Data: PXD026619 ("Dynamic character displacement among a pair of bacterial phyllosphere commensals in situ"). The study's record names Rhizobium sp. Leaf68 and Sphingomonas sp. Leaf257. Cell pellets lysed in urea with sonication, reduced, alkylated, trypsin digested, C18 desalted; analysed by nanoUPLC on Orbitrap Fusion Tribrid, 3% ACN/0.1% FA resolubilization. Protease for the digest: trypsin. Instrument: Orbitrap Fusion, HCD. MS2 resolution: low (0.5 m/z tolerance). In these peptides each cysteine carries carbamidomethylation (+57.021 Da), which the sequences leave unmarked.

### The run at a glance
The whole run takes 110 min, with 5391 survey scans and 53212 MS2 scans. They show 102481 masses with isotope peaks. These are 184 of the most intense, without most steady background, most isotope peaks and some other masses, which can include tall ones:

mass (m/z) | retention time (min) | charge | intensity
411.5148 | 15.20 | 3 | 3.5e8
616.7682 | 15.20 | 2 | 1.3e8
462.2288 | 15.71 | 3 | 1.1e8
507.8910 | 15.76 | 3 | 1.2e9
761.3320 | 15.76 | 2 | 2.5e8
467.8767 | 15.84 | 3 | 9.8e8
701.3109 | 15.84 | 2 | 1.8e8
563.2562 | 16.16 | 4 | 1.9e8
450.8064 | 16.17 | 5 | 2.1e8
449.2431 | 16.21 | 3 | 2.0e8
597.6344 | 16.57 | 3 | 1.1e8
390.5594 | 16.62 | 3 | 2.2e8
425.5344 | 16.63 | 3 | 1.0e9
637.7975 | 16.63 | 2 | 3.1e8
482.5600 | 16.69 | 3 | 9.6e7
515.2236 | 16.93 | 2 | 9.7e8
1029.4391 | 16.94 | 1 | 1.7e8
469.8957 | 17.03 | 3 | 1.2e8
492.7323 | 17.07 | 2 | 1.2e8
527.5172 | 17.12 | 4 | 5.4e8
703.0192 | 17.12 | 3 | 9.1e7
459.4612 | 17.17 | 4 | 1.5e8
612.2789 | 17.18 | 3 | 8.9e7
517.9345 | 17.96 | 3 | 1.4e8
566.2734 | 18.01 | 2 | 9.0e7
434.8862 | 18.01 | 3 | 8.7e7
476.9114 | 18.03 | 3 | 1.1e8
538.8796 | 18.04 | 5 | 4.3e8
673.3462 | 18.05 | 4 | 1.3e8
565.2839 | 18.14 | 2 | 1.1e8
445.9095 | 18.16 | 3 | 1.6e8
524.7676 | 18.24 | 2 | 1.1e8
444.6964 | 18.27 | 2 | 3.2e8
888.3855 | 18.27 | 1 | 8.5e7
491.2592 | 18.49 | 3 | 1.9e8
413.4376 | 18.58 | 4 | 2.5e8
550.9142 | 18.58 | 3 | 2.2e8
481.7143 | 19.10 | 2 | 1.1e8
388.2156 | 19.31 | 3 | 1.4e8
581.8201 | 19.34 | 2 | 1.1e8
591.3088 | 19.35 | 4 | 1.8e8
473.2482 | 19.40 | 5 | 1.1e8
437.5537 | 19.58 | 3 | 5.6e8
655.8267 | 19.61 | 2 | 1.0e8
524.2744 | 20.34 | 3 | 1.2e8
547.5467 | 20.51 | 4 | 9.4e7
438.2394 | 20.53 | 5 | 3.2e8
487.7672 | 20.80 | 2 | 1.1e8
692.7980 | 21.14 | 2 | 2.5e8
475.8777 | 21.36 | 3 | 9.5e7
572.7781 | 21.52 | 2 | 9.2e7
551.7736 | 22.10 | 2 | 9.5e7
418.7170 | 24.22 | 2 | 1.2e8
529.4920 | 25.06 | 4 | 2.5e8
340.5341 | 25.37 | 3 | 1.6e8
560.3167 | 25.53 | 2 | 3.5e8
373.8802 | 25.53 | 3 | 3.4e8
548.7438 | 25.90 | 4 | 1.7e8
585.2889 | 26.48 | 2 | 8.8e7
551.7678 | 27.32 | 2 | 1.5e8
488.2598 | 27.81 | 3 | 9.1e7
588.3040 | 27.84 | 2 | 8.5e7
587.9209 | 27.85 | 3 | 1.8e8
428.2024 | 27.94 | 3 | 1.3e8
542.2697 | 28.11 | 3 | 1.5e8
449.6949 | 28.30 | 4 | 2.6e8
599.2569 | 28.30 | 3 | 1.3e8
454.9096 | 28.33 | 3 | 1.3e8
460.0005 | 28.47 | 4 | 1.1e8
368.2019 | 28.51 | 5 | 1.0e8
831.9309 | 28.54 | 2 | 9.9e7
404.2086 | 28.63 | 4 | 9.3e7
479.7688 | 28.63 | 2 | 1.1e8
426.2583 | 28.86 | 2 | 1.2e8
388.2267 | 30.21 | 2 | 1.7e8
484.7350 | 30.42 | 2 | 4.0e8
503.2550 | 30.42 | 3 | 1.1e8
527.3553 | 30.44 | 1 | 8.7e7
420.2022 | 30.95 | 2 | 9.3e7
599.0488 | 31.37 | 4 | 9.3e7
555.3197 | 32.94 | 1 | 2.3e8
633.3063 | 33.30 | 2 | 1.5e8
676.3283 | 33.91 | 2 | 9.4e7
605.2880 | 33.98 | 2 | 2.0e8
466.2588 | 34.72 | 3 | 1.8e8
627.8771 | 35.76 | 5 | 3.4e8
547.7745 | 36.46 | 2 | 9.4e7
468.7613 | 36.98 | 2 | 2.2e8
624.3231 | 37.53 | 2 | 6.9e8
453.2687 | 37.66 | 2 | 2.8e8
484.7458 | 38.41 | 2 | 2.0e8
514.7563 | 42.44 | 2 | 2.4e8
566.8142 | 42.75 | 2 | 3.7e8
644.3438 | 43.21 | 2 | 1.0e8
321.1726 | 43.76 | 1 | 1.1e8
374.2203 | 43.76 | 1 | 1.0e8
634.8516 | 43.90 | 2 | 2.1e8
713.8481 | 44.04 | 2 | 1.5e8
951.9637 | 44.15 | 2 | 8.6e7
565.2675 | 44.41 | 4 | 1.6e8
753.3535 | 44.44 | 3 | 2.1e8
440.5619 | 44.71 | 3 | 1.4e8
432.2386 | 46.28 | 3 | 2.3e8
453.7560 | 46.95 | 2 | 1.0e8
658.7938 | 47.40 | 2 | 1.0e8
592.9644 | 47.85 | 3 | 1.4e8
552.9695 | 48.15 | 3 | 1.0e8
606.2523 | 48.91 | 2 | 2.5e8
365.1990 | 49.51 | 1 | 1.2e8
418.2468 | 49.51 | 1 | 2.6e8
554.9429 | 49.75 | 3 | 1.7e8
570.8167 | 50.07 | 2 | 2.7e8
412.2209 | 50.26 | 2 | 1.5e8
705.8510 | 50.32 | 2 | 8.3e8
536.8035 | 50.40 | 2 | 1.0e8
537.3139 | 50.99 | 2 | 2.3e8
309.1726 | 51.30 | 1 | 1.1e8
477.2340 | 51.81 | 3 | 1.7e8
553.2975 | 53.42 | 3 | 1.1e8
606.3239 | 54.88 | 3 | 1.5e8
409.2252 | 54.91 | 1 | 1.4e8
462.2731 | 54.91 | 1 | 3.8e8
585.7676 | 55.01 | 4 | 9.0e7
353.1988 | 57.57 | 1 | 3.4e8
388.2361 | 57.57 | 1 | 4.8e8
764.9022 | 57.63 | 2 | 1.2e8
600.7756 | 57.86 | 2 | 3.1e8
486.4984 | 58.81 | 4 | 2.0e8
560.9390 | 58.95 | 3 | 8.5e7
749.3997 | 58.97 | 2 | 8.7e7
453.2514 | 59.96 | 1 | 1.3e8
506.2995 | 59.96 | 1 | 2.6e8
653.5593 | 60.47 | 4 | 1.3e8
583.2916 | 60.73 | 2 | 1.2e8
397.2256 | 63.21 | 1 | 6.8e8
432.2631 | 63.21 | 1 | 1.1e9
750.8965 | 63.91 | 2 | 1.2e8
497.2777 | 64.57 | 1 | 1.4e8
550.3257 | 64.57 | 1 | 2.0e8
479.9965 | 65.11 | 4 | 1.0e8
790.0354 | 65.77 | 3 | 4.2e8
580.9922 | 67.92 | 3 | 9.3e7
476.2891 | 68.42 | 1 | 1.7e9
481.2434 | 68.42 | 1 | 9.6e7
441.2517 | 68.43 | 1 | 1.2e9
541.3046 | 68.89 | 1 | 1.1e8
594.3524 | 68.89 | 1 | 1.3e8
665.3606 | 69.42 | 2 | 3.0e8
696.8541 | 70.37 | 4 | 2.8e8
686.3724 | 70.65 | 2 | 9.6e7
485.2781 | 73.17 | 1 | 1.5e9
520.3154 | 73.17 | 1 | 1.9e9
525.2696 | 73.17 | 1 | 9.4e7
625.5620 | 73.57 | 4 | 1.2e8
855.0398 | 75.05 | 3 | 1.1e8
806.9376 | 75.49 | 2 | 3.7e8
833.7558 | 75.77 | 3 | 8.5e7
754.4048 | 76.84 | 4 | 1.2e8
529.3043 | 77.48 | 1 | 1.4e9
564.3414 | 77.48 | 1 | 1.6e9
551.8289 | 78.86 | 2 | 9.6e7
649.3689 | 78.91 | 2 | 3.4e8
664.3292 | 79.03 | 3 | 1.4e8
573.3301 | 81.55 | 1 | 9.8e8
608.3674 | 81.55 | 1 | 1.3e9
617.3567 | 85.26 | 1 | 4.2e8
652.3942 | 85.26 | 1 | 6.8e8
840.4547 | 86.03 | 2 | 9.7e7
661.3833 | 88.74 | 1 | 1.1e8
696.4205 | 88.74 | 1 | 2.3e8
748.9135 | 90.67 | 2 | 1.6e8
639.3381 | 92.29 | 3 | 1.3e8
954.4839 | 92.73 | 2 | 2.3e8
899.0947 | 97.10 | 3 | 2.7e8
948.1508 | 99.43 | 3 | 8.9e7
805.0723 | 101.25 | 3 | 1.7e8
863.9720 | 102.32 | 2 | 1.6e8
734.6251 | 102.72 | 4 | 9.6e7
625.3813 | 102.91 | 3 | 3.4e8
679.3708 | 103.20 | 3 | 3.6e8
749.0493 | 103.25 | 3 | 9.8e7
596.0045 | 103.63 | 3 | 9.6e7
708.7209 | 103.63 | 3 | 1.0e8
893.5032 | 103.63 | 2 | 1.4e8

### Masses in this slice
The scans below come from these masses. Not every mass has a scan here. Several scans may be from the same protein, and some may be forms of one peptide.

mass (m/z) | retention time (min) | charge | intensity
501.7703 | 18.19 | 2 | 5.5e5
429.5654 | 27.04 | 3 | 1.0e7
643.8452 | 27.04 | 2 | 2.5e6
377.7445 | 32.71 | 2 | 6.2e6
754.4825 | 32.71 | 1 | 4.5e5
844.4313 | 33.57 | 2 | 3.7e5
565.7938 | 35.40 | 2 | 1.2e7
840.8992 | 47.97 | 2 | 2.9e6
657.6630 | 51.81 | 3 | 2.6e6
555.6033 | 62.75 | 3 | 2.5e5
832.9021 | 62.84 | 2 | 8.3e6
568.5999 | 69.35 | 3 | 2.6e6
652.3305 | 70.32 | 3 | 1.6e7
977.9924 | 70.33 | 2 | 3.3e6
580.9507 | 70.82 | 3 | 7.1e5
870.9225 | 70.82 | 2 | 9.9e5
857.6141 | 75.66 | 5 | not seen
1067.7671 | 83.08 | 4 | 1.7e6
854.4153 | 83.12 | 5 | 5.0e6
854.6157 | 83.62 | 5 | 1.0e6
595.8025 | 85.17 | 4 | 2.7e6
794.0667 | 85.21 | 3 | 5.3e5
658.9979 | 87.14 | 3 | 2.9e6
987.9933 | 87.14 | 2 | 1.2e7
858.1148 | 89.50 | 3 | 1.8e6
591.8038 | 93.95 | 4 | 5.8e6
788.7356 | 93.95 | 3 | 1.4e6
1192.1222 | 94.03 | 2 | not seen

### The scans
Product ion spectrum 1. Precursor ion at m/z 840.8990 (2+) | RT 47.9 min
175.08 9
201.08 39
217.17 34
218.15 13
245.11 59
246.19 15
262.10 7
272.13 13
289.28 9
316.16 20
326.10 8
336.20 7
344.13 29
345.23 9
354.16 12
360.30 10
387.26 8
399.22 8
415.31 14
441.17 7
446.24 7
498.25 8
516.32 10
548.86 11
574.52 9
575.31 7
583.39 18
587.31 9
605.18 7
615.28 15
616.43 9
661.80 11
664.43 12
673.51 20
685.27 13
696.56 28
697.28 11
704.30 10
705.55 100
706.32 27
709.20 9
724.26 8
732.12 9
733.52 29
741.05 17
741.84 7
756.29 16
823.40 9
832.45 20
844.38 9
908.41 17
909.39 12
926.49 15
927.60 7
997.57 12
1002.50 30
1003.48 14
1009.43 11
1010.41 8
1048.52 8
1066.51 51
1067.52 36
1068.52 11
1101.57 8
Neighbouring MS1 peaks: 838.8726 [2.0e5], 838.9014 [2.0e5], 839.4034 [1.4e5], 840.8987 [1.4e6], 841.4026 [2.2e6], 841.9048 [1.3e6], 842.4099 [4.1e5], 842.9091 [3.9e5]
Marked peaks: 705.55 [y13 2+], 1066.51 [y10], 201.08 [b2], 1067.52 [y10 13C], 583.39 [y11 2+], 908.41 [y8], 741.05 [y14 2+], 615.28 [b6], 246.19 [y2], 272.13 [b3], 909.39 [y8 13C], 1009.43 [y9], 704.30 [y6], 516.32 [b5], 175.08 [y1], 345.23 [y3], 587.31 [a6], 1010.41 [y9 13C], 498.25 [b5-H2O], 1048.52 [y10-H2O], 575.31 [y5], 446.24 [y4]
Leading candidate: AEAPFVGTGM[+15.9949]EETVAR [very high]
Source protein: DNA-directed RNA polymerase subunit beta (rpoB, A0ABU5LLR7, Sphingomonas sanguinis)

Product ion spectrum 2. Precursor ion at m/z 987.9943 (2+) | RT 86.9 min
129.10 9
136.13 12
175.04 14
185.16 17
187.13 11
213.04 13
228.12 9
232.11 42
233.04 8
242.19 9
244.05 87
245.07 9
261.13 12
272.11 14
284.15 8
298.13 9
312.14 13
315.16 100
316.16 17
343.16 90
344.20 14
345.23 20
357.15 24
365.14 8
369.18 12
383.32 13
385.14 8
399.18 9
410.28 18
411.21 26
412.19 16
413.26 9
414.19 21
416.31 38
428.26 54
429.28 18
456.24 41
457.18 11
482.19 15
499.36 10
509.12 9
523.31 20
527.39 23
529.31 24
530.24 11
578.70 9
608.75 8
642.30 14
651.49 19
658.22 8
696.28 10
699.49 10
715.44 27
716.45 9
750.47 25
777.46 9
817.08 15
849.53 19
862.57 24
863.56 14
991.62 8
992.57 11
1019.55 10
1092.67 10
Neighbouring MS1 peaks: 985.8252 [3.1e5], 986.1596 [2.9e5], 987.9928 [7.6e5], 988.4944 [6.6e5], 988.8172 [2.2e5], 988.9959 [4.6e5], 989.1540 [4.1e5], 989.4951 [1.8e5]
Marked peaks: 315.16 [a4], 343.16 [b4], 244.05 [b3], 428.26 [a5], 232.11 [y2], 456.24 [b5], 416.31 [y4], 715.44 [y7], 529.31 [y5], 862.57 [y8], 527.39 [b6], 345.23 [y3], 817.08 [y16 2+], 175.04 [y1], 863.56 [y8 13C], 642.30 [b7], 530.24 [y5 13C], 457.18 [b5 13C], 1092.67 [y10], 499.36 [a6], 129.10 [b2], 716.45 [y7 13C], 991.62 [y9]
Leading candidate: AGDVIADGPSTEFGELALGR [very high]
Source protein: DNA-directed RNA polymerase subunit beta (rpoB, A0ABU5LLR7, Sphingomonas sanguinis)

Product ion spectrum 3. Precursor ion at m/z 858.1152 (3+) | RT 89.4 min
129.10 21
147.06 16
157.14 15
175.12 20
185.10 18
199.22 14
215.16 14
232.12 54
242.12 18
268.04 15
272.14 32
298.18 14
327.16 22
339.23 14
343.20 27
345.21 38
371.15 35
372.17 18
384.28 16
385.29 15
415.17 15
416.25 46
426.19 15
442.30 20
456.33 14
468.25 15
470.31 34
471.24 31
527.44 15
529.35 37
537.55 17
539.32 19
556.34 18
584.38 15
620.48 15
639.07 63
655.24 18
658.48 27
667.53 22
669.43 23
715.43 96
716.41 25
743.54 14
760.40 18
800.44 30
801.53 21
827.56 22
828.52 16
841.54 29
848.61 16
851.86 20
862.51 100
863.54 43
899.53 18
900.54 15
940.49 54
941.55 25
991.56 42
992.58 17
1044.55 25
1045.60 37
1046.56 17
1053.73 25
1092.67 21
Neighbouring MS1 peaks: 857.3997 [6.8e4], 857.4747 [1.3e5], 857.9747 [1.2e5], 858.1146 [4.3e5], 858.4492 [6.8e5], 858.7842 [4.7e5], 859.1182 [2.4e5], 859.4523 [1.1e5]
Compared with scan 2, the neutral mass is about 597.35 Da heavier. Recurring here: that scan's y2, y3, y4, y5, y7, y8, y9 and y10. Moved by the same mass: scan 2's b3 to 841.54 (b9 here), b4 to 940.49 (b10 here), b5 to 1053.73 (b11 here).
Marked peaks: 862.51 [y8], 715.43 [y7], 639.07 [y12 2+], 232.12 [y2], 940.49 [b10], 416.25 [y4], 863.54 [y8 13C], 991.56 [y9], 345.21 [y3], 529.35 [y5], 371.15 [b4], 470.31 [b5], 272.14 [b3], 841.54 [b9], 343.20 [a4], 658.48 [y6], 1053.73 [b11], 716.41 [y7 13C], 941.55 [b10 13C], 669.43 [b7], 667.53 [y13 2+], 129.10 [a2], 1092.67 [y10], 175.12 [y1], 442.30 [a5], 760.40 [y15 2+], 992.58 [y9 13C], 620.48 [b13 2+], 157.14 [b2], 527.44 [b11 2+], 215.16 [y2-NH3]
Leading candidate: VGDVVKAGDVIADGPSTEFGELALGR [very high]
Source protein: DNA-directed RNA polymerase subunit beta (rpoB, A0ABU5LLR7, Sphingomonas sanguinis)

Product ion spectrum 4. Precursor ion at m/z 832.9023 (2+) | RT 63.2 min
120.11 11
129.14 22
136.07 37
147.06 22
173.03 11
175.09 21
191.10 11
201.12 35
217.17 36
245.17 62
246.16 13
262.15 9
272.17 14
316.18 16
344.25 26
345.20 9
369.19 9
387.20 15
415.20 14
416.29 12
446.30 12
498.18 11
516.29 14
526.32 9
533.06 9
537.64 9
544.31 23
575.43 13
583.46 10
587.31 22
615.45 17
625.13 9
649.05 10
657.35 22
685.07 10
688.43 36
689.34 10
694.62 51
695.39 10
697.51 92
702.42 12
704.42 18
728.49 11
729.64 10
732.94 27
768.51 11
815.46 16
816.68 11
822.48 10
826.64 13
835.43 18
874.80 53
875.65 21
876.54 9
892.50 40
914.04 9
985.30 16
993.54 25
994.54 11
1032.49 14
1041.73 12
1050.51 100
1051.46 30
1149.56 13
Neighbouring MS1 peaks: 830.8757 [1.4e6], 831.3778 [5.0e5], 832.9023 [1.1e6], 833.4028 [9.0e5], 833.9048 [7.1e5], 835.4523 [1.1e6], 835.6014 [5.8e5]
Against scan 1, the neutral mass is about 15.99 Da lighter. Shared peaks include that scan's b2, b3, b5, b6, y1, y2, y4 and y6. Shifted by that mass, divided by the ion's charge: scan 1's y8 to 892.50, y9 to 993.54, y10 to 1050.51, y13 2+ to 697.51, y14 2+ to 732.94.
Marked peaks: 1050.51 [y10], 697.51 [y13 2+], 892.50 [y8], 688.43 [y13-H2O 2+], 201.12 [b2], 1051.46 [y10 13C], 732.94 [y14 2+], 993.54 [y9], 587.31 [a6], 175.09 [y1], 835.43 [y7], 704.42 [y6], 615.45 [b6], 516.29 [b5], 1032.49 [y10-H2O], 272.17 [b3], 246.16 [y2], 1149.56 [y11], 575.43 [y5 or y11 2+], 446.30 [y4], 120.11 [Imm-F], 994.54 [y9 13C], 498.18 [b5-H2O], 649.05 [y12 2+], 369.19 [b4]
Leading candidate: AEAPFVGTGMEETVAR [very high]
Source protein: DNA-directed RNA polymerase subunit beta (rpoB, A0ABU5LLR7, Sphingomonas sanguinis)

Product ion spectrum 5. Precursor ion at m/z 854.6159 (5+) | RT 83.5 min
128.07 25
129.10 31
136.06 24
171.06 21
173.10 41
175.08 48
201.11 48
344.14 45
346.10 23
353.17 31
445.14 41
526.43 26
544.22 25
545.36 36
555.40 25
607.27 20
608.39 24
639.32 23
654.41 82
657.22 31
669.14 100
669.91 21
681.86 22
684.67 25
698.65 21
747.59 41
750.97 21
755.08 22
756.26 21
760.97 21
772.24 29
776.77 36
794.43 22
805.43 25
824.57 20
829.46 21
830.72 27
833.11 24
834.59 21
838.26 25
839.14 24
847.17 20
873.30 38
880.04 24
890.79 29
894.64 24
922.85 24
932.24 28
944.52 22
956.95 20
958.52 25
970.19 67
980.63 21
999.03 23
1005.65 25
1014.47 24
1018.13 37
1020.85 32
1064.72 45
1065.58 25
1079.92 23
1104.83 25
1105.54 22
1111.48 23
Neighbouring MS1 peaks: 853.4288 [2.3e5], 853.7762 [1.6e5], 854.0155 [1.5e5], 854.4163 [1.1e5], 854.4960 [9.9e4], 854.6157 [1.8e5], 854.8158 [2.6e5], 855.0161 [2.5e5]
Marked peaks: 654.41 [y11 2+], 970.19 [y18 2+], 175.08 [y1], 201.11 [b2], 1064.72 [y29 3+], 173.10 [a2], 747.59 [y13 2+], 445.14 [b4], 545.36 [y5], 1020.85 [y28 3+], 1005.65 [y19 2+], 544.22 [b5], 136.06 [Imm-Y]
Leading candidate: VTDEVVYLSAMEEQKHTVAQASAATDADNRFTEDLVSAR at M+1 [high]
Source protein: DNA-directed RNA polymerase subunit beta (rpoB, A0ABU5LLR7, Sphingomonas sanguinis)

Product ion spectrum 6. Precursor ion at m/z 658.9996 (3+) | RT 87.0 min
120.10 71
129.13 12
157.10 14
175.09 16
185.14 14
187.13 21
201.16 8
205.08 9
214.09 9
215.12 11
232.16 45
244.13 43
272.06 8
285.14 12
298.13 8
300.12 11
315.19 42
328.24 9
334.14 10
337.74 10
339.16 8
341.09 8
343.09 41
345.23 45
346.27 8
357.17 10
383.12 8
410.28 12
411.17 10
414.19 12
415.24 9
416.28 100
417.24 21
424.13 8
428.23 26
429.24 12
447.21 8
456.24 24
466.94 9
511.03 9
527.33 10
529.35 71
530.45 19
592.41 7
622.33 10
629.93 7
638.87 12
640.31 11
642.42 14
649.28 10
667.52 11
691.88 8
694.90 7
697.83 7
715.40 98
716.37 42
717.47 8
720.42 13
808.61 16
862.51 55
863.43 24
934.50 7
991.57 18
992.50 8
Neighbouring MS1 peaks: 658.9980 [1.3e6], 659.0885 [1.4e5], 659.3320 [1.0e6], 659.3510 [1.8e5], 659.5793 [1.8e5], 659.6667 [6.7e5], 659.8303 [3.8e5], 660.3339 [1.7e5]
The same neutral mass as scan 2, in a different charge state and at about the same time. Recurring here: that scan's y1, y2, y3, y4, y5, y7, y8 and y9.
Marked peaks: 416.28 [y4], 715.40 [y7], 120.10 [Imm-F], 529.35 [y5], 862.51 [y8], 232.16 [y2], 345.23 [y3], 244.13 [b3], 716.37 [y7 13C], 315.19 [a4], 343.09 [b4], 428.23 [a5], 863.43 [y8 13C], 456.24 [b5], 417.24 [y4 13C], 530.45 [y5 13C], 991.57 [y9], 175.09 [y1], 157.10 [y1-H2O], 642.42 [b7], 129.13 [b2], 638.87 [y12 2+], 215.12 [y2-NH3], 667.52 [y13 2+], 527.33 [b6], 328.24 [y3-NH3], 992.50 [y9 13C], 629.93 [y12-H2O 2+]
Leading candidate: AGDVIADGPSTEFGELALGR [very high]
Source protein: DNA-directed RNA polymerase subunit beta (rpoB, A0ABU5LLR7, Sphingomonas sanguinis)

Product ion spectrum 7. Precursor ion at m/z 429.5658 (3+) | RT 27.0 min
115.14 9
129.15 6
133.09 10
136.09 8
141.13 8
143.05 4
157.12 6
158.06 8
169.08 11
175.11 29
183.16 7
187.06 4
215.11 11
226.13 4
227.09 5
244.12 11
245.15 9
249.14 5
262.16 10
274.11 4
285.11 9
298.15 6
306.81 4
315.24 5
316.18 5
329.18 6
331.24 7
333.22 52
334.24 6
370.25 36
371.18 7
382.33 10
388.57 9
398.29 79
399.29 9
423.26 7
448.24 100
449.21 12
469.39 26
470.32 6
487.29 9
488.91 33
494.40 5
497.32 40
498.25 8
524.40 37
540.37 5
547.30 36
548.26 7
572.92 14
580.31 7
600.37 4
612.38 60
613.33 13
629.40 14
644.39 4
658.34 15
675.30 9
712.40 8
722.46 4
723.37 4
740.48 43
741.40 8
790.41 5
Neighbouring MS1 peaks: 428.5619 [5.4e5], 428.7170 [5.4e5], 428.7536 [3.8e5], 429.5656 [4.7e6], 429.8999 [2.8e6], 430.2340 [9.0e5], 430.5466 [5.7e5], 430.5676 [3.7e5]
Marked peaks: 448.24 [y4], 398.29 [b4], 612.38 [b6], 333.22 [y3], 740.48 [b7], 497.32 [b5], 547.30 [y5], 370.25 [a4 or b7 2+], 175.11 [y1], 469.39 [a5 or b9-NH3 2+], 658.34 [y6-NH3], 613.33 [b6 13C], 449.21 [y4 13C], 244.12 [y2-H2O], 262.16 [y2], 399.29 [b4 13C], 675.30 [y6], 285.11 [b3], 741.40 [b7 13C], 498.25 [b5 13C], 548.26 [y5 13C], 129.15 [a1], 157.12 [y1-H2O], 249.14 [b5 2+], 315.24 [y3-H2O], 790.41 [y7], 306.81 [b6 2+], 723.37 [b7-NH3], 722.46 [b7-H2O]
Leading candidate: RAGIVDQVDASR [very high]
Source protein: DNA-directed RNA polymerase subunit beta (rpoB, A0ABU5LLR7, Sphingomonas sanguinis)

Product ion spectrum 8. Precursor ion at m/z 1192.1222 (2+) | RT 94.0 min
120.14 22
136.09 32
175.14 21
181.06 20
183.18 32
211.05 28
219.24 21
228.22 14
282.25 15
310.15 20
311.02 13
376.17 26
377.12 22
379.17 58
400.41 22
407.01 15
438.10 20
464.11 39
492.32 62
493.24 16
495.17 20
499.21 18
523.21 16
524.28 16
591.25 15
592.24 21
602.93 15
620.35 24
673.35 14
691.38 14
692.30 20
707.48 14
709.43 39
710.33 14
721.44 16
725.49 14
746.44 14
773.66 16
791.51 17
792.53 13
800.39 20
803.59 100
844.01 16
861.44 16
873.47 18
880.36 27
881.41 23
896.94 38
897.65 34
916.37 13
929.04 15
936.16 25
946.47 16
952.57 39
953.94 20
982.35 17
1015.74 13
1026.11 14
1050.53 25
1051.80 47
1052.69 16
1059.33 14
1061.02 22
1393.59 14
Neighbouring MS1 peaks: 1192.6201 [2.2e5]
Marked peaks: 492.32 [b5], 379.17 [b4], 1051.80 [y20 2+], 896.94 [y17 2+], 183.18 [b2], 1050.53 [y10], 120.14 [Imm-F], 175.14 [y1], 493.24 [b5 13C], 946.47 [y18 2+], 282.25 [b3], 591.25 [b6], 746.44 [b15 2+], 1393.59 [y13], 228.22 [y2-H2O]
Leading candidate: [-17.0265]-QAVPLVKAEAPFVGTGMEETVAR [high]
Source protein: DNA-directed RNA polymerase subunit beta (rpoB, A0ABU5LLR7, Sphingomonas sanguinis)

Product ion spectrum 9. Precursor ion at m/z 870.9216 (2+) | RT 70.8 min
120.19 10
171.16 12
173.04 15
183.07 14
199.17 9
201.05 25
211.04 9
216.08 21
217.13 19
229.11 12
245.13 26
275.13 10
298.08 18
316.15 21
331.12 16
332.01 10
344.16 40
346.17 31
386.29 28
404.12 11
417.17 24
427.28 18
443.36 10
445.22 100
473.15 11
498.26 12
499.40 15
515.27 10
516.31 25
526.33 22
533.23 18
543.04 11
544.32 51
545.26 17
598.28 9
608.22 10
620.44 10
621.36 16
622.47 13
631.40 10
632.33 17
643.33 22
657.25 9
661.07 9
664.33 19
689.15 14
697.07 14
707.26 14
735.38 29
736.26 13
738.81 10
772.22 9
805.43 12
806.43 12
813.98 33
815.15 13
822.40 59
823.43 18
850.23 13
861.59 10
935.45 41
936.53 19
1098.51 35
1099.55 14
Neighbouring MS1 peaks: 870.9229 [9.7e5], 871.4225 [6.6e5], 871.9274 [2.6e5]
Marked peaks: 445.22 [b4], 822.40 [y7], 544.32 [b5], 935.45 [y8], 1098.51 [y9], 735.38 [y6], 516.31 [a5], 201.05 [b2], 417.17 [a4], 526.33 [b5-H2O], 643.33 [b6], 316.15 [b3], 664.33 [y5], 936.53 [y8 13C], 298.08 [b3-H2O], 823.43 [y7 13C], 427.28 [b4-H2O], 533.23 [y4], 545.26 [b5 13C], 173.04 [a2], 183.07 [b2-H2O], 1099.55 [y9 13C], 736.26 [y6 13C], 404.12 [y3], 515.27 [y4-H2O], 275.13 [y2]
Leading candidate: VTDEVVYLSAMEEQK [very high]
Source protein: DNA-directed RNA polymerase subunit beta (rpoB, A0ABU5LLR7, Sphingomonas sanguinis)

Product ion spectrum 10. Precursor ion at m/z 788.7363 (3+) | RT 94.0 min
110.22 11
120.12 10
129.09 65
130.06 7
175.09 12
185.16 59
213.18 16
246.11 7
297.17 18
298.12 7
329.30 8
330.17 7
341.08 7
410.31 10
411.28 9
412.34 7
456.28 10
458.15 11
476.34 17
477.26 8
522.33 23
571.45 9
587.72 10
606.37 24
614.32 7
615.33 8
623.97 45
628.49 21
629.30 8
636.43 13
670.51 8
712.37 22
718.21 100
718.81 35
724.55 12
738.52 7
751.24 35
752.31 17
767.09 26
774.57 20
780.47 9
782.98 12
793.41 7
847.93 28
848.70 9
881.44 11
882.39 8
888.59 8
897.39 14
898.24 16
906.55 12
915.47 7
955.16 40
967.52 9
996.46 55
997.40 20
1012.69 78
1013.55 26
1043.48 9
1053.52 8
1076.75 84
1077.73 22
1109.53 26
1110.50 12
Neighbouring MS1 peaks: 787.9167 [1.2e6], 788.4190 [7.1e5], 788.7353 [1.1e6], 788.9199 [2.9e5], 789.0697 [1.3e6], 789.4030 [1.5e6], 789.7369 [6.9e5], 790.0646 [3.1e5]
Marked peaks: 718.21 [y18 3+], 1076.75 [y18 2+], 1012.69 [y17 2+], 185.16 [a2], 996.46 [y8], 623.97 [y10 2+], 955.16 [y16 2+], 751.24 [y19 3+], 847.93 [y14 2+], 1109.53 [y9], 628.49 [b11 2+], 774.57 [y13 2+], 997.40 [y8 13C], 476.34 [y4], 213.18 [b2], 897.39 [y15 2+], 1110.50 [y9 13C], 175.09 [y1], 782.98 [precursor-H2O 3+], 881.44 [y7], 110.22 [Imm-H], 456.28 [b4], 120.12 [Imm-F], 571.45 [b5], 888.59 [y15-H2O 2+], 882.39 [y7 13C], 670.51 [b6], 341.08 [b3], 246.11 [y2]
Leading candidate: IVKDDVFTSIHIDEFEVMAR [very high]
Source protein: DNA-directed RNA polymerase subunit beta (rpoB, A0ABU5LLR7, Sphingomonas sanguinis)

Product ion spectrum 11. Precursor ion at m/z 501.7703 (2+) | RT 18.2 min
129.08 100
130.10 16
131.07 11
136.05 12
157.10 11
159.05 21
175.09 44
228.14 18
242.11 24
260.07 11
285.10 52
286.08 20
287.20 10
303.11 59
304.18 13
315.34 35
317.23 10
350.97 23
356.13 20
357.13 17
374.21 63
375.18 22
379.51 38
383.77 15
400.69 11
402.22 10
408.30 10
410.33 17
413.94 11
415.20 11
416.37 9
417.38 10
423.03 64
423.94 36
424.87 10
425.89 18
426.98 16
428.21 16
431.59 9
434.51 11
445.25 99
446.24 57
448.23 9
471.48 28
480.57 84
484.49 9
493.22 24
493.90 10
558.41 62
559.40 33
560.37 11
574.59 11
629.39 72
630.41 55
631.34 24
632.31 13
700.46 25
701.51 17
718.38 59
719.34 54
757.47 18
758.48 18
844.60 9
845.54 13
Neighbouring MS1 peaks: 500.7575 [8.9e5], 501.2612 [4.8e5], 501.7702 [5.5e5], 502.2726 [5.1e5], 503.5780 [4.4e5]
Marked peaks: 445.25 [y4 or b5], 629.39 [y6], 423.03 [y9 2+], 374.21 [y3 or b4], 558.41 [y5], 303.11 [b3 or y2], 285.10 [b3-H2O or y2-H2O], 175.09 [y1], 379.51 [y8 2+], 315.34 [y6 2+], 700.46 [y7 or b8], 350.97 [y7 2+], 159.05 [b1], 356.13 [b4-H2O], 228.14 [b2-H2O], 757.47 [y8], 157.10 [y1-H2O], 844.60 [y9]
Leading candidate: [+43.0058]-DSGAAIAAKR [high]
Source protein: DNA-directed RNA polymerase subunit beta (rpoB, A0ABU5LLR7, Sphingomonas sanguinis)

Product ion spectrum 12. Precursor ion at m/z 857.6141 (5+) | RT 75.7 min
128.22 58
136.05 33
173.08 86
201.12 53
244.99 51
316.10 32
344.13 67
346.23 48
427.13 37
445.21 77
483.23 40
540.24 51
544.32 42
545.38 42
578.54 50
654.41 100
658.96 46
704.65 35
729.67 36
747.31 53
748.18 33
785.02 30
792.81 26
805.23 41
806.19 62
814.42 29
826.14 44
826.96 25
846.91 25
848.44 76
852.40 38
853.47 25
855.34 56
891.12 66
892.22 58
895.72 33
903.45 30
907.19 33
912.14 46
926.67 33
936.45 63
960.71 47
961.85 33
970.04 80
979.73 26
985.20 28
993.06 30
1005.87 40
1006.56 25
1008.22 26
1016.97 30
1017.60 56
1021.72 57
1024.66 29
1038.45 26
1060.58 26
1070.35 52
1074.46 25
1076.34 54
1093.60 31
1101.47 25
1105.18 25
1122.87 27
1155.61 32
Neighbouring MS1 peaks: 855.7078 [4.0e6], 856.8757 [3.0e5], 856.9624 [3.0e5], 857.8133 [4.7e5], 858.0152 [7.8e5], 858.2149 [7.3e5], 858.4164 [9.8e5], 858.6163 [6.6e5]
Compared with scan 9, the neutral mass is about 2543.21 Da heavier. Shared peaks include that scan's b2, b3, b4 and b5.
Marked peaks: 173.08 [a2], 445.21 [b4], 201.12 [b2], 545.38 [y5], 544.32 [b5], 1005.87 [y19 2+], 136.05 [Imm-Y], 316.10 [b3], 1122.87 [y31 3+], 1038.45 [b18 2+], 1060.58 [y20-H2O 2+ or b10-NH3], 1006.56 [b9], 1105.18 [y21 2+], 1074.46 [b19 2+]
Leading candidate: VTDEVVYLSAM[+15.9949]EEQKHTVAQASAATDADNRFTEDLVSAR [very high]
Source protein: DNA-directed RNA polymerase subunit beta (rpoB, A0ABU5LLR7, Sphingomonas sanguinis)

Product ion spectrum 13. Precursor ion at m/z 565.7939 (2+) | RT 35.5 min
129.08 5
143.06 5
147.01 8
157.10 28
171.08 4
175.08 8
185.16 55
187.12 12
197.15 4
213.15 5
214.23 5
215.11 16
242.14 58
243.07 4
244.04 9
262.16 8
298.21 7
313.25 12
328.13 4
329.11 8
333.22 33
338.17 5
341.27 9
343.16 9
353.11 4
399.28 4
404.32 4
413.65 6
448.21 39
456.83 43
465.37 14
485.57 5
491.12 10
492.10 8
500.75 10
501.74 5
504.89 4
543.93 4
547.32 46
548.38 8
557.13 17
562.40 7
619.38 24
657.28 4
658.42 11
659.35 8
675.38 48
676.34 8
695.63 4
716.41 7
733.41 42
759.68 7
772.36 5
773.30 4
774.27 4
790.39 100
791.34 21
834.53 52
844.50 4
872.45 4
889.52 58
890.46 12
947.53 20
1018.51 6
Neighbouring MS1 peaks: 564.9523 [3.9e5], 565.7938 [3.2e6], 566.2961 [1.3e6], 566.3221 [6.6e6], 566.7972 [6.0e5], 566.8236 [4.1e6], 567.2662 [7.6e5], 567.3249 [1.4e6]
Relative to scan 7, the neutral mass is about 156.10 Da lighter. Recurring here: scan 7's y1, y2, y3, y4, y5, y6 and y7. Moved by the same mass: scan 7's b3 to 129.08 (b2 here), b4 to 242.14 (b3 here), b5 to 341.27 (b4 here).
Marked peaks: 790.39 [y7], 889.52 [y8], 242.14 [b3], 675.38 [y6], 547.32 [y5], 448.21 [y4], 333.22 [y3], 157.10 [y1-H2O], 791.34 [y7 13C], 557.13 [precursor-H2O 2+], 890.46 [y8 13C], 313.25 [a4], 658.42 [y6-NH3], 341.27 [b4], 676.34 [y6 13C], 175.08 [y1], 262.16 [y2], 548.38 [y5 13C], 338.17 [y6 2+], 129.08 [b2], 214.23 [a3], 772.36 [y7-H2O], 657.28 [y6-H2O], 872.45 [y8-NH3]
Leading candidate: AGIVDQVDASR [very high]
Source protein: DNA-directed RNA polymerase subunit beta (rpoB, A0ABU5LLR7, Sphingomonas sanguinis)

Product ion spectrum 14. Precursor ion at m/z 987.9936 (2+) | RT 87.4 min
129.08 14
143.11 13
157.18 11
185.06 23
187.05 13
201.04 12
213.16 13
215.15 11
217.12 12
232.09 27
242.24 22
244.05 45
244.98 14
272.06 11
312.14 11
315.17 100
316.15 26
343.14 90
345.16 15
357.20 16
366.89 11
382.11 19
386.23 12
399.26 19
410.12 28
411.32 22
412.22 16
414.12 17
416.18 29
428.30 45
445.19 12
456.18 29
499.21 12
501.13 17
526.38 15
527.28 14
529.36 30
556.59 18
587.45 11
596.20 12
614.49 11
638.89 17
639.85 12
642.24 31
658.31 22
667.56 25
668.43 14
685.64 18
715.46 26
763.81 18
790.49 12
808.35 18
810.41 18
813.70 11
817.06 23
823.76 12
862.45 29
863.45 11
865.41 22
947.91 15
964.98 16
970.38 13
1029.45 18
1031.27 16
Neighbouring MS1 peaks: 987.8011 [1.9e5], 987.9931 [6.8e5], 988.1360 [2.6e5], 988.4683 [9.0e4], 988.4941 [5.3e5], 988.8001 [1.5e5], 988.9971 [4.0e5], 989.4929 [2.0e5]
The same precursor as scan 2 and at about the same time. Shared peaks include that scan's b7, y2, y3, y4, y5, y7, y8 and y16 2+.
Marked peaks: 315.17 [a4], 343.14 [b4], 244.05 [b3], 428.30 [a5], 642.24 [b7], 529.36 [y5], 456.18 [b5], 862.45 [y8], 416.18 [y4], 232.09 [y2], 715.46 [y7], 817.06 [y16 2+], 865.41 [b10-H2O], 658.31 [y6], 638.89 [y12 2+], 345.16 [y3], 129.08 [b2], 527.28 [b6], 499.21 [a6], 863.45 [y8 13C]
Leading candidate: AGDVIADGPSTEFGELALGR [very high]
Source protein: DNA-directed RNA polymerase subunit beta (rpoB, A0ABU5LLR7, Sphingomonas sanguinis)

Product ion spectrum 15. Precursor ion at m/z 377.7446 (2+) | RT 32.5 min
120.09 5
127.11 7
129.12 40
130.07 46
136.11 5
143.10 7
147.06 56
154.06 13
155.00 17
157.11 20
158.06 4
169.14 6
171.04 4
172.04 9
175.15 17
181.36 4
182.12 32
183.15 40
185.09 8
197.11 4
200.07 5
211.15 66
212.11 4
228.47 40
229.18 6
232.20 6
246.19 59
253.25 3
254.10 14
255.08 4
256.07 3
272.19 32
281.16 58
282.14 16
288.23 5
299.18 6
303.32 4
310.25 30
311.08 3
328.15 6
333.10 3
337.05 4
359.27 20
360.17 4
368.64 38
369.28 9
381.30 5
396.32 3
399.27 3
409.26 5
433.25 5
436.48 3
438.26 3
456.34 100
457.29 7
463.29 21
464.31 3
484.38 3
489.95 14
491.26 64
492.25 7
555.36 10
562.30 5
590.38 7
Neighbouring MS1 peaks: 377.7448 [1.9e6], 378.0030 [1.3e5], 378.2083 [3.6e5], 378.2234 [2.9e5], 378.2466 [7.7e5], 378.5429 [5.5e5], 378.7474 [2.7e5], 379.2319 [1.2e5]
Marked peaks: 456.34 [y4], 491.26 [b5-H2O], 246.19 [y2], 281.16 [b3-H2O], 147.06 [y1], 129.12 [y1-H2O], 368.64 [precursor-H2O 2+], 182.12 [b2-H2O], 359.27 [y3], 555.36 [y5], 172.04 [a2], 457.29 [y4 13C], 590.38 [b6-H2O], 299.18 [b3], 200.07 [b2], 360.17 [y3 13C], 396.32 [b4]
Leading candidate: QAVPLVK [high]
Source protein: DNA-directed RNA polymerase subunit beta (rpoB, A0ABU5LLR7, Sphingomonas sanguinis)

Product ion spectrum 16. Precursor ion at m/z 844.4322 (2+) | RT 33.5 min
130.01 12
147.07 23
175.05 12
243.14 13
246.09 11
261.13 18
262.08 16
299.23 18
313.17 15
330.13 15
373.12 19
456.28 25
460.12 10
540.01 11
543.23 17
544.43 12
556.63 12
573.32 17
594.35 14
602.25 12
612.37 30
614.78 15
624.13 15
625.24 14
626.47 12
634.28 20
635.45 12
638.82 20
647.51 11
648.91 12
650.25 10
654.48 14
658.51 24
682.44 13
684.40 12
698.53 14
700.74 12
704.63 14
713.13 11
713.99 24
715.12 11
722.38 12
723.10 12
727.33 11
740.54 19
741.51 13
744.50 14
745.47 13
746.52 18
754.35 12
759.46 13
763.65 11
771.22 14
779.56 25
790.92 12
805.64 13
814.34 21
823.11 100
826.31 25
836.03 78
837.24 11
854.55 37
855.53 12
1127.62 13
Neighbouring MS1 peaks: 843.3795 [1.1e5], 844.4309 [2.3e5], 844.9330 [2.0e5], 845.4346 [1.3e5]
Marked peaks: 854.55 [y7], 612.37 [y5], 456.28 [y4], 779.56 [y13 2+], 658.51 [y11 2+], 147.07 [y1], 373.12 [b3], 740.54 [y6], 543.23 [b5-H2O], 614.78 [y10 2+], 594.35 [y5-H2O], 1127.62 [y9], 130.01 [y1-NH3], 722.38 [y12 2+ or y6-H2O], 855.53 [y7 13C], 246.09 [y2], 460.12 [b4]
Leading candidate: [+43.0058]-SNQSTCINQRPLVK [high]
Source protein: DNA-directed RNA polymerase subunit beta (rpoB, A0ABU5LLR7, Sphingomonas sanguinis)

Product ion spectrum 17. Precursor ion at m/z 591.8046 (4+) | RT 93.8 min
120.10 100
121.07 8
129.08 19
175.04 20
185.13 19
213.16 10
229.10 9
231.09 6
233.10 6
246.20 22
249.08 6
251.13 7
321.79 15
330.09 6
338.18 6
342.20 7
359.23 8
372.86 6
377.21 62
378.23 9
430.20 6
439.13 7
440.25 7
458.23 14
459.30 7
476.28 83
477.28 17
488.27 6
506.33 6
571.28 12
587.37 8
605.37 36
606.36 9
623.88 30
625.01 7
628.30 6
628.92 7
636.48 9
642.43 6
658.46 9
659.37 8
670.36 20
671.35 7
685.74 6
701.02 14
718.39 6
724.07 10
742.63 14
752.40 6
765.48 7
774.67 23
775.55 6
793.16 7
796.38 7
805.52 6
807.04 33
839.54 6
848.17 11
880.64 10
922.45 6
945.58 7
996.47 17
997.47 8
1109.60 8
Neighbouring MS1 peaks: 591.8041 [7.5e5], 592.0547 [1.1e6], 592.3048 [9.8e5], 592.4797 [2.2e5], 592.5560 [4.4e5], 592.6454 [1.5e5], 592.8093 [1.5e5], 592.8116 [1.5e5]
The same neutral mass as scan 10, in a different charge state and at about the same time. The peaks in common include that scan's y1, y2, y4, y8, y9, y10 2+, y13 2+ and y14 2+.
Marked peaks: 120.10 [Imm-F], 476.28 [y4], 377.21 [y3], 605.37 [y5], 807.04 [b14 2+], 623.88 [y10 2+], 774.67 [y13 2+], 246.20 [y2], 670.36 [b6], 175.04 [y1], 185.13 [a2], 996.47 [y8], 477.28 [y4 13C], 458.23 [y4-H2O], 742.63 [b13 2+], 571.28 [b5], 848.17 [y14 2+], 213.16 [b2], 880.64 [b15 2+], 724.07 [y12 2+], 378.23 [y3 13C], 606.36 [y5 13C], 229.10 [y2-NH3], 359.23 [y3-H2O], 997.47 [y8 13C], 1109.60 [y9], 765.48 [y13-H2O 2+], 752.40 [y6], 628.30 [b11 2+], 642.43 [a6]
Leading candidate: IVKDDVFTSIHIDEFEVMAR [very high]
Source protein: DNA-directed RNA polymerase subunit beta (rpoB, A0ABU5LLR7, Sphingomonas sanguinis)

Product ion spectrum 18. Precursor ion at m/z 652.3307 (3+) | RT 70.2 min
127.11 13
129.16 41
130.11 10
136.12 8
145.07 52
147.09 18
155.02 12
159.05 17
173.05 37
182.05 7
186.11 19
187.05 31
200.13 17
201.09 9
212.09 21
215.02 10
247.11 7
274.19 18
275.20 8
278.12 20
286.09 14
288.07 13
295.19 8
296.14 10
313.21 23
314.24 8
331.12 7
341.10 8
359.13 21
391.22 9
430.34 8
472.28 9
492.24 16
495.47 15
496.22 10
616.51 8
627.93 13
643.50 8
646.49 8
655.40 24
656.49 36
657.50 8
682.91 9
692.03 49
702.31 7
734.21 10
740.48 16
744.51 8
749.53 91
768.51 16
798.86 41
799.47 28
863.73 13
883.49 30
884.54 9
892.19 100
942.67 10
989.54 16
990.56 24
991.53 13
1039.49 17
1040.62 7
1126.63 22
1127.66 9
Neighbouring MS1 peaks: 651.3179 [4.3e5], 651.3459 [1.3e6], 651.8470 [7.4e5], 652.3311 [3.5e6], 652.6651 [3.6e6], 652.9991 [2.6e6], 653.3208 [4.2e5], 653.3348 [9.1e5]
Marked peaks: 892.19 [y17 2+], 749.53 [y14 2+], 145.07 [a2], 692.03 [y13 2+], 798.86 [y15 2+], 129.16 [y1-H2O], 173.05 [b2], 656.49 [y12 2+], 883.49 [y7], 655.40 [y5], 1126.63 [y10], 359.13 [b4], 212.09 [b3-H2O], 278.12 [y2], 147.09 [y1], 1039.49 [y9], 740.48 [y14-H2O 2+], 768.51 [y6], 492.24 [y4], 627.93 [y11 2+], 863.73 [y16 2+], 155.02 [b2-H2O], 942.67 [y18 2+], 884.54 [y7 13C], 1127.66 [y10 13C], 391.22 [y3], 682.91 [y13-H2O 2+], 136.12 [Imm-Y], 646.49 [precursor-H2O 3+], 341.10 [b4-H2O], 331.12 [a4], 247.11 [y4 2+], 1040.62 [y9 13C]
Leading candidate: ATGEVDAGKSGVDIYTLMK [very high]
Source protein: DNA-directed RNA polymerase subunit beta (rpoB, A0ABU5LLR7, Sphingomonas sanguinis)

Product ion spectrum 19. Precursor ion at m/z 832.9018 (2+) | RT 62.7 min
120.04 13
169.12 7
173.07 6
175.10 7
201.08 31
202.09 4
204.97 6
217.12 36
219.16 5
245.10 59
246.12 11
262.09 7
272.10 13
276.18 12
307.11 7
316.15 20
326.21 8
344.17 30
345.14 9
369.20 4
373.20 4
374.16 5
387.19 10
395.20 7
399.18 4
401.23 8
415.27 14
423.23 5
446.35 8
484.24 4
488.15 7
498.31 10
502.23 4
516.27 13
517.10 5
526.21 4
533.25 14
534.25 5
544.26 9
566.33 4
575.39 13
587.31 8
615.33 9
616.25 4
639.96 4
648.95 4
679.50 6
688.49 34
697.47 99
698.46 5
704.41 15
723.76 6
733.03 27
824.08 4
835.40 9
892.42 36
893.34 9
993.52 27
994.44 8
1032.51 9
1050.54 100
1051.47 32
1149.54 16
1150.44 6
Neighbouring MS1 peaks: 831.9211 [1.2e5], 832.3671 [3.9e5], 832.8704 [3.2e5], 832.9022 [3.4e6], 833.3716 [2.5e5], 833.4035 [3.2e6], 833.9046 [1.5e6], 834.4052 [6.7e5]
Same precursor as scan 4 and at about the same time. The peaks in common include that scan's y7, y8, y9, y10, y11, y12 2+, y13 2+ and y14 2+.
Marked peaks: 1050.54 [y10], 697.47 [y13 2+], 892.42 [y8], 688.49 [y13-H2O 2+], 1051.47 [y10 13C], 201.08 [b2], 733.03 [y14 2+], 993.52 [y9], 1149.54 [y11], 704.41 [y6], 120.04 [Imm-F], 516.27 [b5], 575.39 [y5 or y11 2+], 272.10 [b3], 498.31 [b5-H2O], 615.33 [b6], 893.34 [y8 13C], 835.40 [y7], 1032.51 [y10-H2O], 587.31 [a6], 994.44 [y9 13C], 446.35 [y4], 175.10 [y1], 173.07 [a2], 1150.44 [y11 13C], 517.10 [b5 13C], 369.20 [b4], 616.25 [b6 13C], 824.08 [precursor-H2O 2+], 648.95 [y12 2+], 566.33 [y11-H2O 2+]
Leading candidate: AEAPFVGTGMEETVAR [very high]
Source protein: DNA-directed RNA polymerase subunit beta (rpoB, A0ABU5LLR7, Sphingomonas sanguinis)

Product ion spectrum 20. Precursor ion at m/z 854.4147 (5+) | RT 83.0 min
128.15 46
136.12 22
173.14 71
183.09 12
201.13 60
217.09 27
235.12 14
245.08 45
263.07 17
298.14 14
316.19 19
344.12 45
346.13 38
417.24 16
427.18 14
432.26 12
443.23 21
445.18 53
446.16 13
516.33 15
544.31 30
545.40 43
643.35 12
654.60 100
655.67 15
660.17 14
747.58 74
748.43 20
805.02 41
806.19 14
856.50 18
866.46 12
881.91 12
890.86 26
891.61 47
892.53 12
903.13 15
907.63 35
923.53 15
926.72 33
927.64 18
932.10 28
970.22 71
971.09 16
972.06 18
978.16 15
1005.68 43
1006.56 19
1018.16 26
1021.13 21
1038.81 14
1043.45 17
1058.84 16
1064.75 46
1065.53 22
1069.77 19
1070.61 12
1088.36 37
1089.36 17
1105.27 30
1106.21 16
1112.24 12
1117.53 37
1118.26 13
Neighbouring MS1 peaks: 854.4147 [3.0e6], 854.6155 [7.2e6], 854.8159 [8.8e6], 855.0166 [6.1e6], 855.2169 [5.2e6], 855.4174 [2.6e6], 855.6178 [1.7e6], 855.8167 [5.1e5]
Against scan 12, this peptide measures about 16.00 Da lighter. Shared peaks include scan 12's b2, b3, b4, b5, y5, y19 2+ and y21 2+. Moved by the same mass, divided by the ion's charge: that scan's y31 3+ to 1117.53.
Marked peaks: 654.60 [y11 2+], 747.58 [y13 2+], 173.14 [a2], 970.22 [y18 2+], 201.13 [b2], 445.18 [b4], 1064.75 [y29 3+], 545.40 [y5], 1005.68 [y19 2+], 805.02 [y14 2+], 1117.53 [y31 3+], 1088.36 [y30 3+], 926.72 [y17 2+], 1105.27 [y21 2+], 544.31 [b5], 136.12 [Imm-Y], 1021.13 [y28 3+], 1069.77 [y20 2+], 316.19 [b3], 417.24 [a4], 516.33 [a5], 978.16 [y27 3+], 298.14 [b3-H2O], 427.18 [b4-H2O], 446.16 [b4 13C], 432.26 [y4], 643.35 [b6], 183.09 [b2-H2O]
Leading candidate: VTDEVVYLSAMEEQKHTVAQASAATDADNRFTEDLVSAR [very high]
Source protein: DNA-directed RNA polymerase subunit beta (rpoB, A0ABU5LLR7, Sphingomonas sanguinis)

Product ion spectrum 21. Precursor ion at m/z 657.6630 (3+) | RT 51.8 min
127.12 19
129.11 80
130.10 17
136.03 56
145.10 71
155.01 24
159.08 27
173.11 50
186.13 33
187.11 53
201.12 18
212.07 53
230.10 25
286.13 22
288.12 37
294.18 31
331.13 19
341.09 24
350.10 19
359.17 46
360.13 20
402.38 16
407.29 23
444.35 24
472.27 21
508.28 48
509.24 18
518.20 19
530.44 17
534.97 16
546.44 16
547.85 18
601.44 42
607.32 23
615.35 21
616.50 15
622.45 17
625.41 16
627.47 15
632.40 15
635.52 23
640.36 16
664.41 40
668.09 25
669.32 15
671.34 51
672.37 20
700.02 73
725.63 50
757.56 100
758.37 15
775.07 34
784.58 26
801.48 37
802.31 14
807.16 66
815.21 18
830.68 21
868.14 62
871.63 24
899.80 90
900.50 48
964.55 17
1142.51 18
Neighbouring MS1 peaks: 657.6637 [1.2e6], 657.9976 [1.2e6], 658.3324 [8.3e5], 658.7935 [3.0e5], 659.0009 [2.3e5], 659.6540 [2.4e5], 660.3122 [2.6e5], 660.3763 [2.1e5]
Relative to scan 18, this peptide measures about 16.00 Da heavier. The peaks in common include scan 18's b2 and b4. Shifted by that mass: that scan's y2 to 294.18, y3 to 407.29, y4 to 508.28, y5 to 671.34, y6 to 784.58.
Marked peaks: 757.56 [y14 2+], 899.80 [y17 2+], 129.11 [y1-H2O], 700.02 [y13 2+], 145.10 [a2], 807.16 [y15 2+], 136.03 [Imm-Y], 212.07 [b3-H2O], 671.34 [y5], 173.11 [b2], 508.28 [y4], 359.17 [b4], 664.41 [y12 2+], 294.18 [y2], 784.58 [y6], 230.10 [b3], 871.63 [y16 2+], 155.01 [b2-H2O], 341.09 [b4-H2O], 407.29 [y3], 672.37 [y5 13C], 331.13 [a4], 1142.51 [y10], 509.24 [y4 13C]
Leading candidate: ATGEVDAGKSGVDIYTLM[+15.9949]K [very high]
Source protein: DNA-directed RNA polymerase subunit beta (rpoB, A0ABU5LLR7, Sphingomonas sanguinis)

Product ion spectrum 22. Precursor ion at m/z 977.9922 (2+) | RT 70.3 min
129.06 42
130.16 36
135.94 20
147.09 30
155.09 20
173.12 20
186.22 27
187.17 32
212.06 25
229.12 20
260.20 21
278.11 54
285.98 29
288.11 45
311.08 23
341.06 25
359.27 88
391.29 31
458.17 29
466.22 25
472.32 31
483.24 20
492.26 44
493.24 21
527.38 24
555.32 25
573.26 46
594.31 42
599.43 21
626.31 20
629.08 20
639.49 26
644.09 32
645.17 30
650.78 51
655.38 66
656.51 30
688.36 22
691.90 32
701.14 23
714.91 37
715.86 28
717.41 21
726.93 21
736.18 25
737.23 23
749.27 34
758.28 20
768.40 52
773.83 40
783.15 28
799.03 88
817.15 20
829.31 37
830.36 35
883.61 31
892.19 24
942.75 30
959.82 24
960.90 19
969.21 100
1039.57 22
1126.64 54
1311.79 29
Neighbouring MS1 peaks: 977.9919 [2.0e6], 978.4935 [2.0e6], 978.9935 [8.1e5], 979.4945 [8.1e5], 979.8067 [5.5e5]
Same neutral mass as scan 18, in a different charge state and at about the same time. The peaks in common include scan 18's y7, y9, y10, y13 2+, y14 2+, y15 2+, y17 2+ and y18 2+.
Marked peaks: 969.21 [precursor-H2O 2+], 799.03 [y15 2+], 359.27 [b4], 655.38 [y5], 278.11 [y2], 1126.64 [y10], 768.40 [y6], 573.26 [b6], 492.26 [y4], 594.31 [b13 2+], 129.06 [y1-H2O], 829.31 [b9], 749.27 [y14 2+], 691.90 [y13 2+], 883.61 [y7], 391.29 [y3], 147.09 [y1], 656.51 [y5 13C], 942.75 [y18 2+], 458.17 [b5], 1311.79 [y12], 212.06 [b3-H2O], 341.06 [b4-H2O], 555.32 [b6-H2O], 892.19 [y17 2+], 1039.57 [y9], 260.20 [y2-H2O], 155.09 [b2-H2O], 135.94 [Imm-Y], 626.31 [b7-H2O], 173.12 [b2]
Leading candidate: ATGEVDAGKSGVDIYTLMK [very high]
Source protein: DNA-directed RNA polymerase subunit beta (rpoB, A0ABU5LLR7, Sphingomonas sanguinis)

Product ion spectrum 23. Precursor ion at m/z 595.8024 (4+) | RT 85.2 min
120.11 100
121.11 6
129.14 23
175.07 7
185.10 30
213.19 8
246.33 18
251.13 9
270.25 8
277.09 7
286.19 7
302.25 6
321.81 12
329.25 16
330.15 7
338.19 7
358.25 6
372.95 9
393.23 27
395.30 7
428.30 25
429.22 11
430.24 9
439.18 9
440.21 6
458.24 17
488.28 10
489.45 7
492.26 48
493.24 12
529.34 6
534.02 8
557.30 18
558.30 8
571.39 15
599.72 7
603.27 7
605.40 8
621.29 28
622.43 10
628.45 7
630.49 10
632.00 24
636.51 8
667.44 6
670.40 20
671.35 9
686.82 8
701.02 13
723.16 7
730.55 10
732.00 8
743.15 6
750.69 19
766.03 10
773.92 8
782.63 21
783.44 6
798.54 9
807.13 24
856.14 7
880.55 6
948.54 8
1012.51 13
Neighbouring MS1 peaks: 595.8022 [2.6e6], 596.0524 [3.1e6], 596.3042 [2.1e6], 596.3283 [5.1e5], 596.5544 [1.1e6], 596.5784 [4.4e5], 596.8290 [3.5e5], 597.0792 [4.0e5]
Against scan 17, this peptide measures about 15.99 Da heavier. Recurring here: that scan's b2, b5, b6, b11 2+, b14 2+, y1 and y2. Moved by the same mass, divided by the ion's charge: scan 17's y3 to 393.23, y4 to 492.26, y5 to 621.29, y8 to 1012.51, y10 2+ to 632.00.
Marked peaks: 120.11 [Imm-F], 492.26 [y4], 185.10 [a2], 621.29 [y5], 393.23 [y3], 428.30 [a4], 632.00 [y10 2+], 807.13 [b14 2+], 782.63 [y13 2+], 670.40 [b6], 246.33 [y2], 571.39 [b5], 1012.51 [y8], 493.24 [y4 13C], 630.49 [b16 3+], 622.43 [y5 13C], 488.28 [y12 3+], 671.35 [b6 13C], 213.19 [b2], 732.00 [y12 2+], 175.07 [y1], 856.14 [y14 2+], 628.45 [b11 2+], 286.19 [b5 2+], 603.27 [y5-H2O]
Leading candidate: IVKDDVFTSIHIDEFEVM[+15.9949]AR [very high]
Source protein: DNA-directed RNA polymerase subunit beta (rpoB, A0ABU5LLR7, Sphingomonas sanguinis)

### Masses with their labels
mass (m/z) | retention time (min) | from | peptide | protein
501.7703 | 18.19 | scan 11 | [+43.0058]-DSGAAIAAKR | rpoB
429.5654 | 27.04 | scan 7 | RAGIVDQVDASR | rpoB
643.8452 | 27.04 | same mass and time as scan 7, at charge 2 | RAGIVDQVDASR | rpoB
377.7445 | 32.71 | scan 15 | QAVPLVK | rpoB
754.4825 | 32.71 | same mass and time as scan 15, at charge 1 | QAVPLVK | rpoB
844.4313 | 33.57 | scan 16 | [+43.0058]-SNQSTCINQRPLVK | rpoB
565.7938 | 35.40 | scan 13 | AGIVDQVDASR | rpoB
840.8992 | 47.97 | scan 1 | AEAPFVGTGM[+15.9949]EETVAR | rpoB
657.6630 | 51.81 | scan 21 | ATGEVDAGKSGVDIYTLM[+15.9949]K | rpoB
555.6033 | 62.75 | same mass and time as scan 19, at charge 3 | AEAPFVGTGMEETVAR | rpoB
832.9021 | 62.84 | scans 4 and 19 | AEAPFVGTGMEETVAR | rpoB
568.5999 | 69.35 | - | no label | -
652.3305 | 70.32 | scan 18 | ATGEVDAGKSGVDIYTLMK | rpoB
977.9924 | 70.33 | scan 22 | ATGEVDAGKSGVDIYTLMK | rpoB
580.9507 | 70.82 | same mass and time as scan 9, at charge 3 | VTDEVVYLSAMEEQK | rpoB
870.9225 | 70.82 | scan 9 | VTDEVVYLSAMEEQK | rpoB
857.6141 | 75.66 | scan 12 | VTDEVVYLSAM[+15.9949]EEQKHTVAQASAATDADNRFTEDLVSAR | rpoB
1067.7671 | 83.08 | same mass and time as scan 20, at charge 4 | VTDEVVYLSAMEEQKHTVAQASAATDADNRFTEDLVSAR | rpoB
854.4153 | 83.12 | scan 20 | VTDEVVYLSAMEEQKHTVAQASAATDADNRFTEDLVSAR | rpoB
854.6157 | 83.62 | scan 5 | VTDEVVYLSAMEEQKHTVAQASAATDADNRFTEDLVSAR at M+1 | rpoB
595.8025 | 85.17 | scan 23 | IVKDDVFTSIHIDEFEVM[+15.9949]AR | rpoB
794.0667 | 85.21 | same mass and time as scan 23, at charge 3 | IVKDDVFTSIHIDEFEVM[+15.9949]AR | rpoB
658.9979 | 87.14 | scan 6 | AGDVIADGPSTEFGELALGR | rpoB
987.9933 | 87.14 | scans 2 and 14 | AGDVIADGPSTEFGELALGR | rpoB
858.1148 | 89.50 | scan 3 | VGDVVKAGDVIADGPSTEFGELALGR | rpoB
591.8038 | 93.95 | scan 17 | IVKDDVFTSIHIDEFEVMAR | rpoB
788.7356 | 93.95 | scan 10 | IVKDDVFTSIHIDEFEVMAR | rpoB
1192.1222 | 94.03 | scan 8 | [-17.0265]-QAVPLVKAEAPFVGTGMEETVAR | rpoB

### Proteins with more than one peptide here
- Scans 1, 2, 3, 4, 5, 6, 7, 8, 9, 10, 11, 12, 13, 14, 15, 16, 17, 18, 19, 20, 21, 22 and 23: 13 peptides of DNA-directed RNA polymerase subunit beta (rpoB, A0ABU5LLR7, Sphingomonas sanguinis). These scans cover residues 618-656, 707-750, 755-773, 777-816 and 840-859 of its 1392 residues.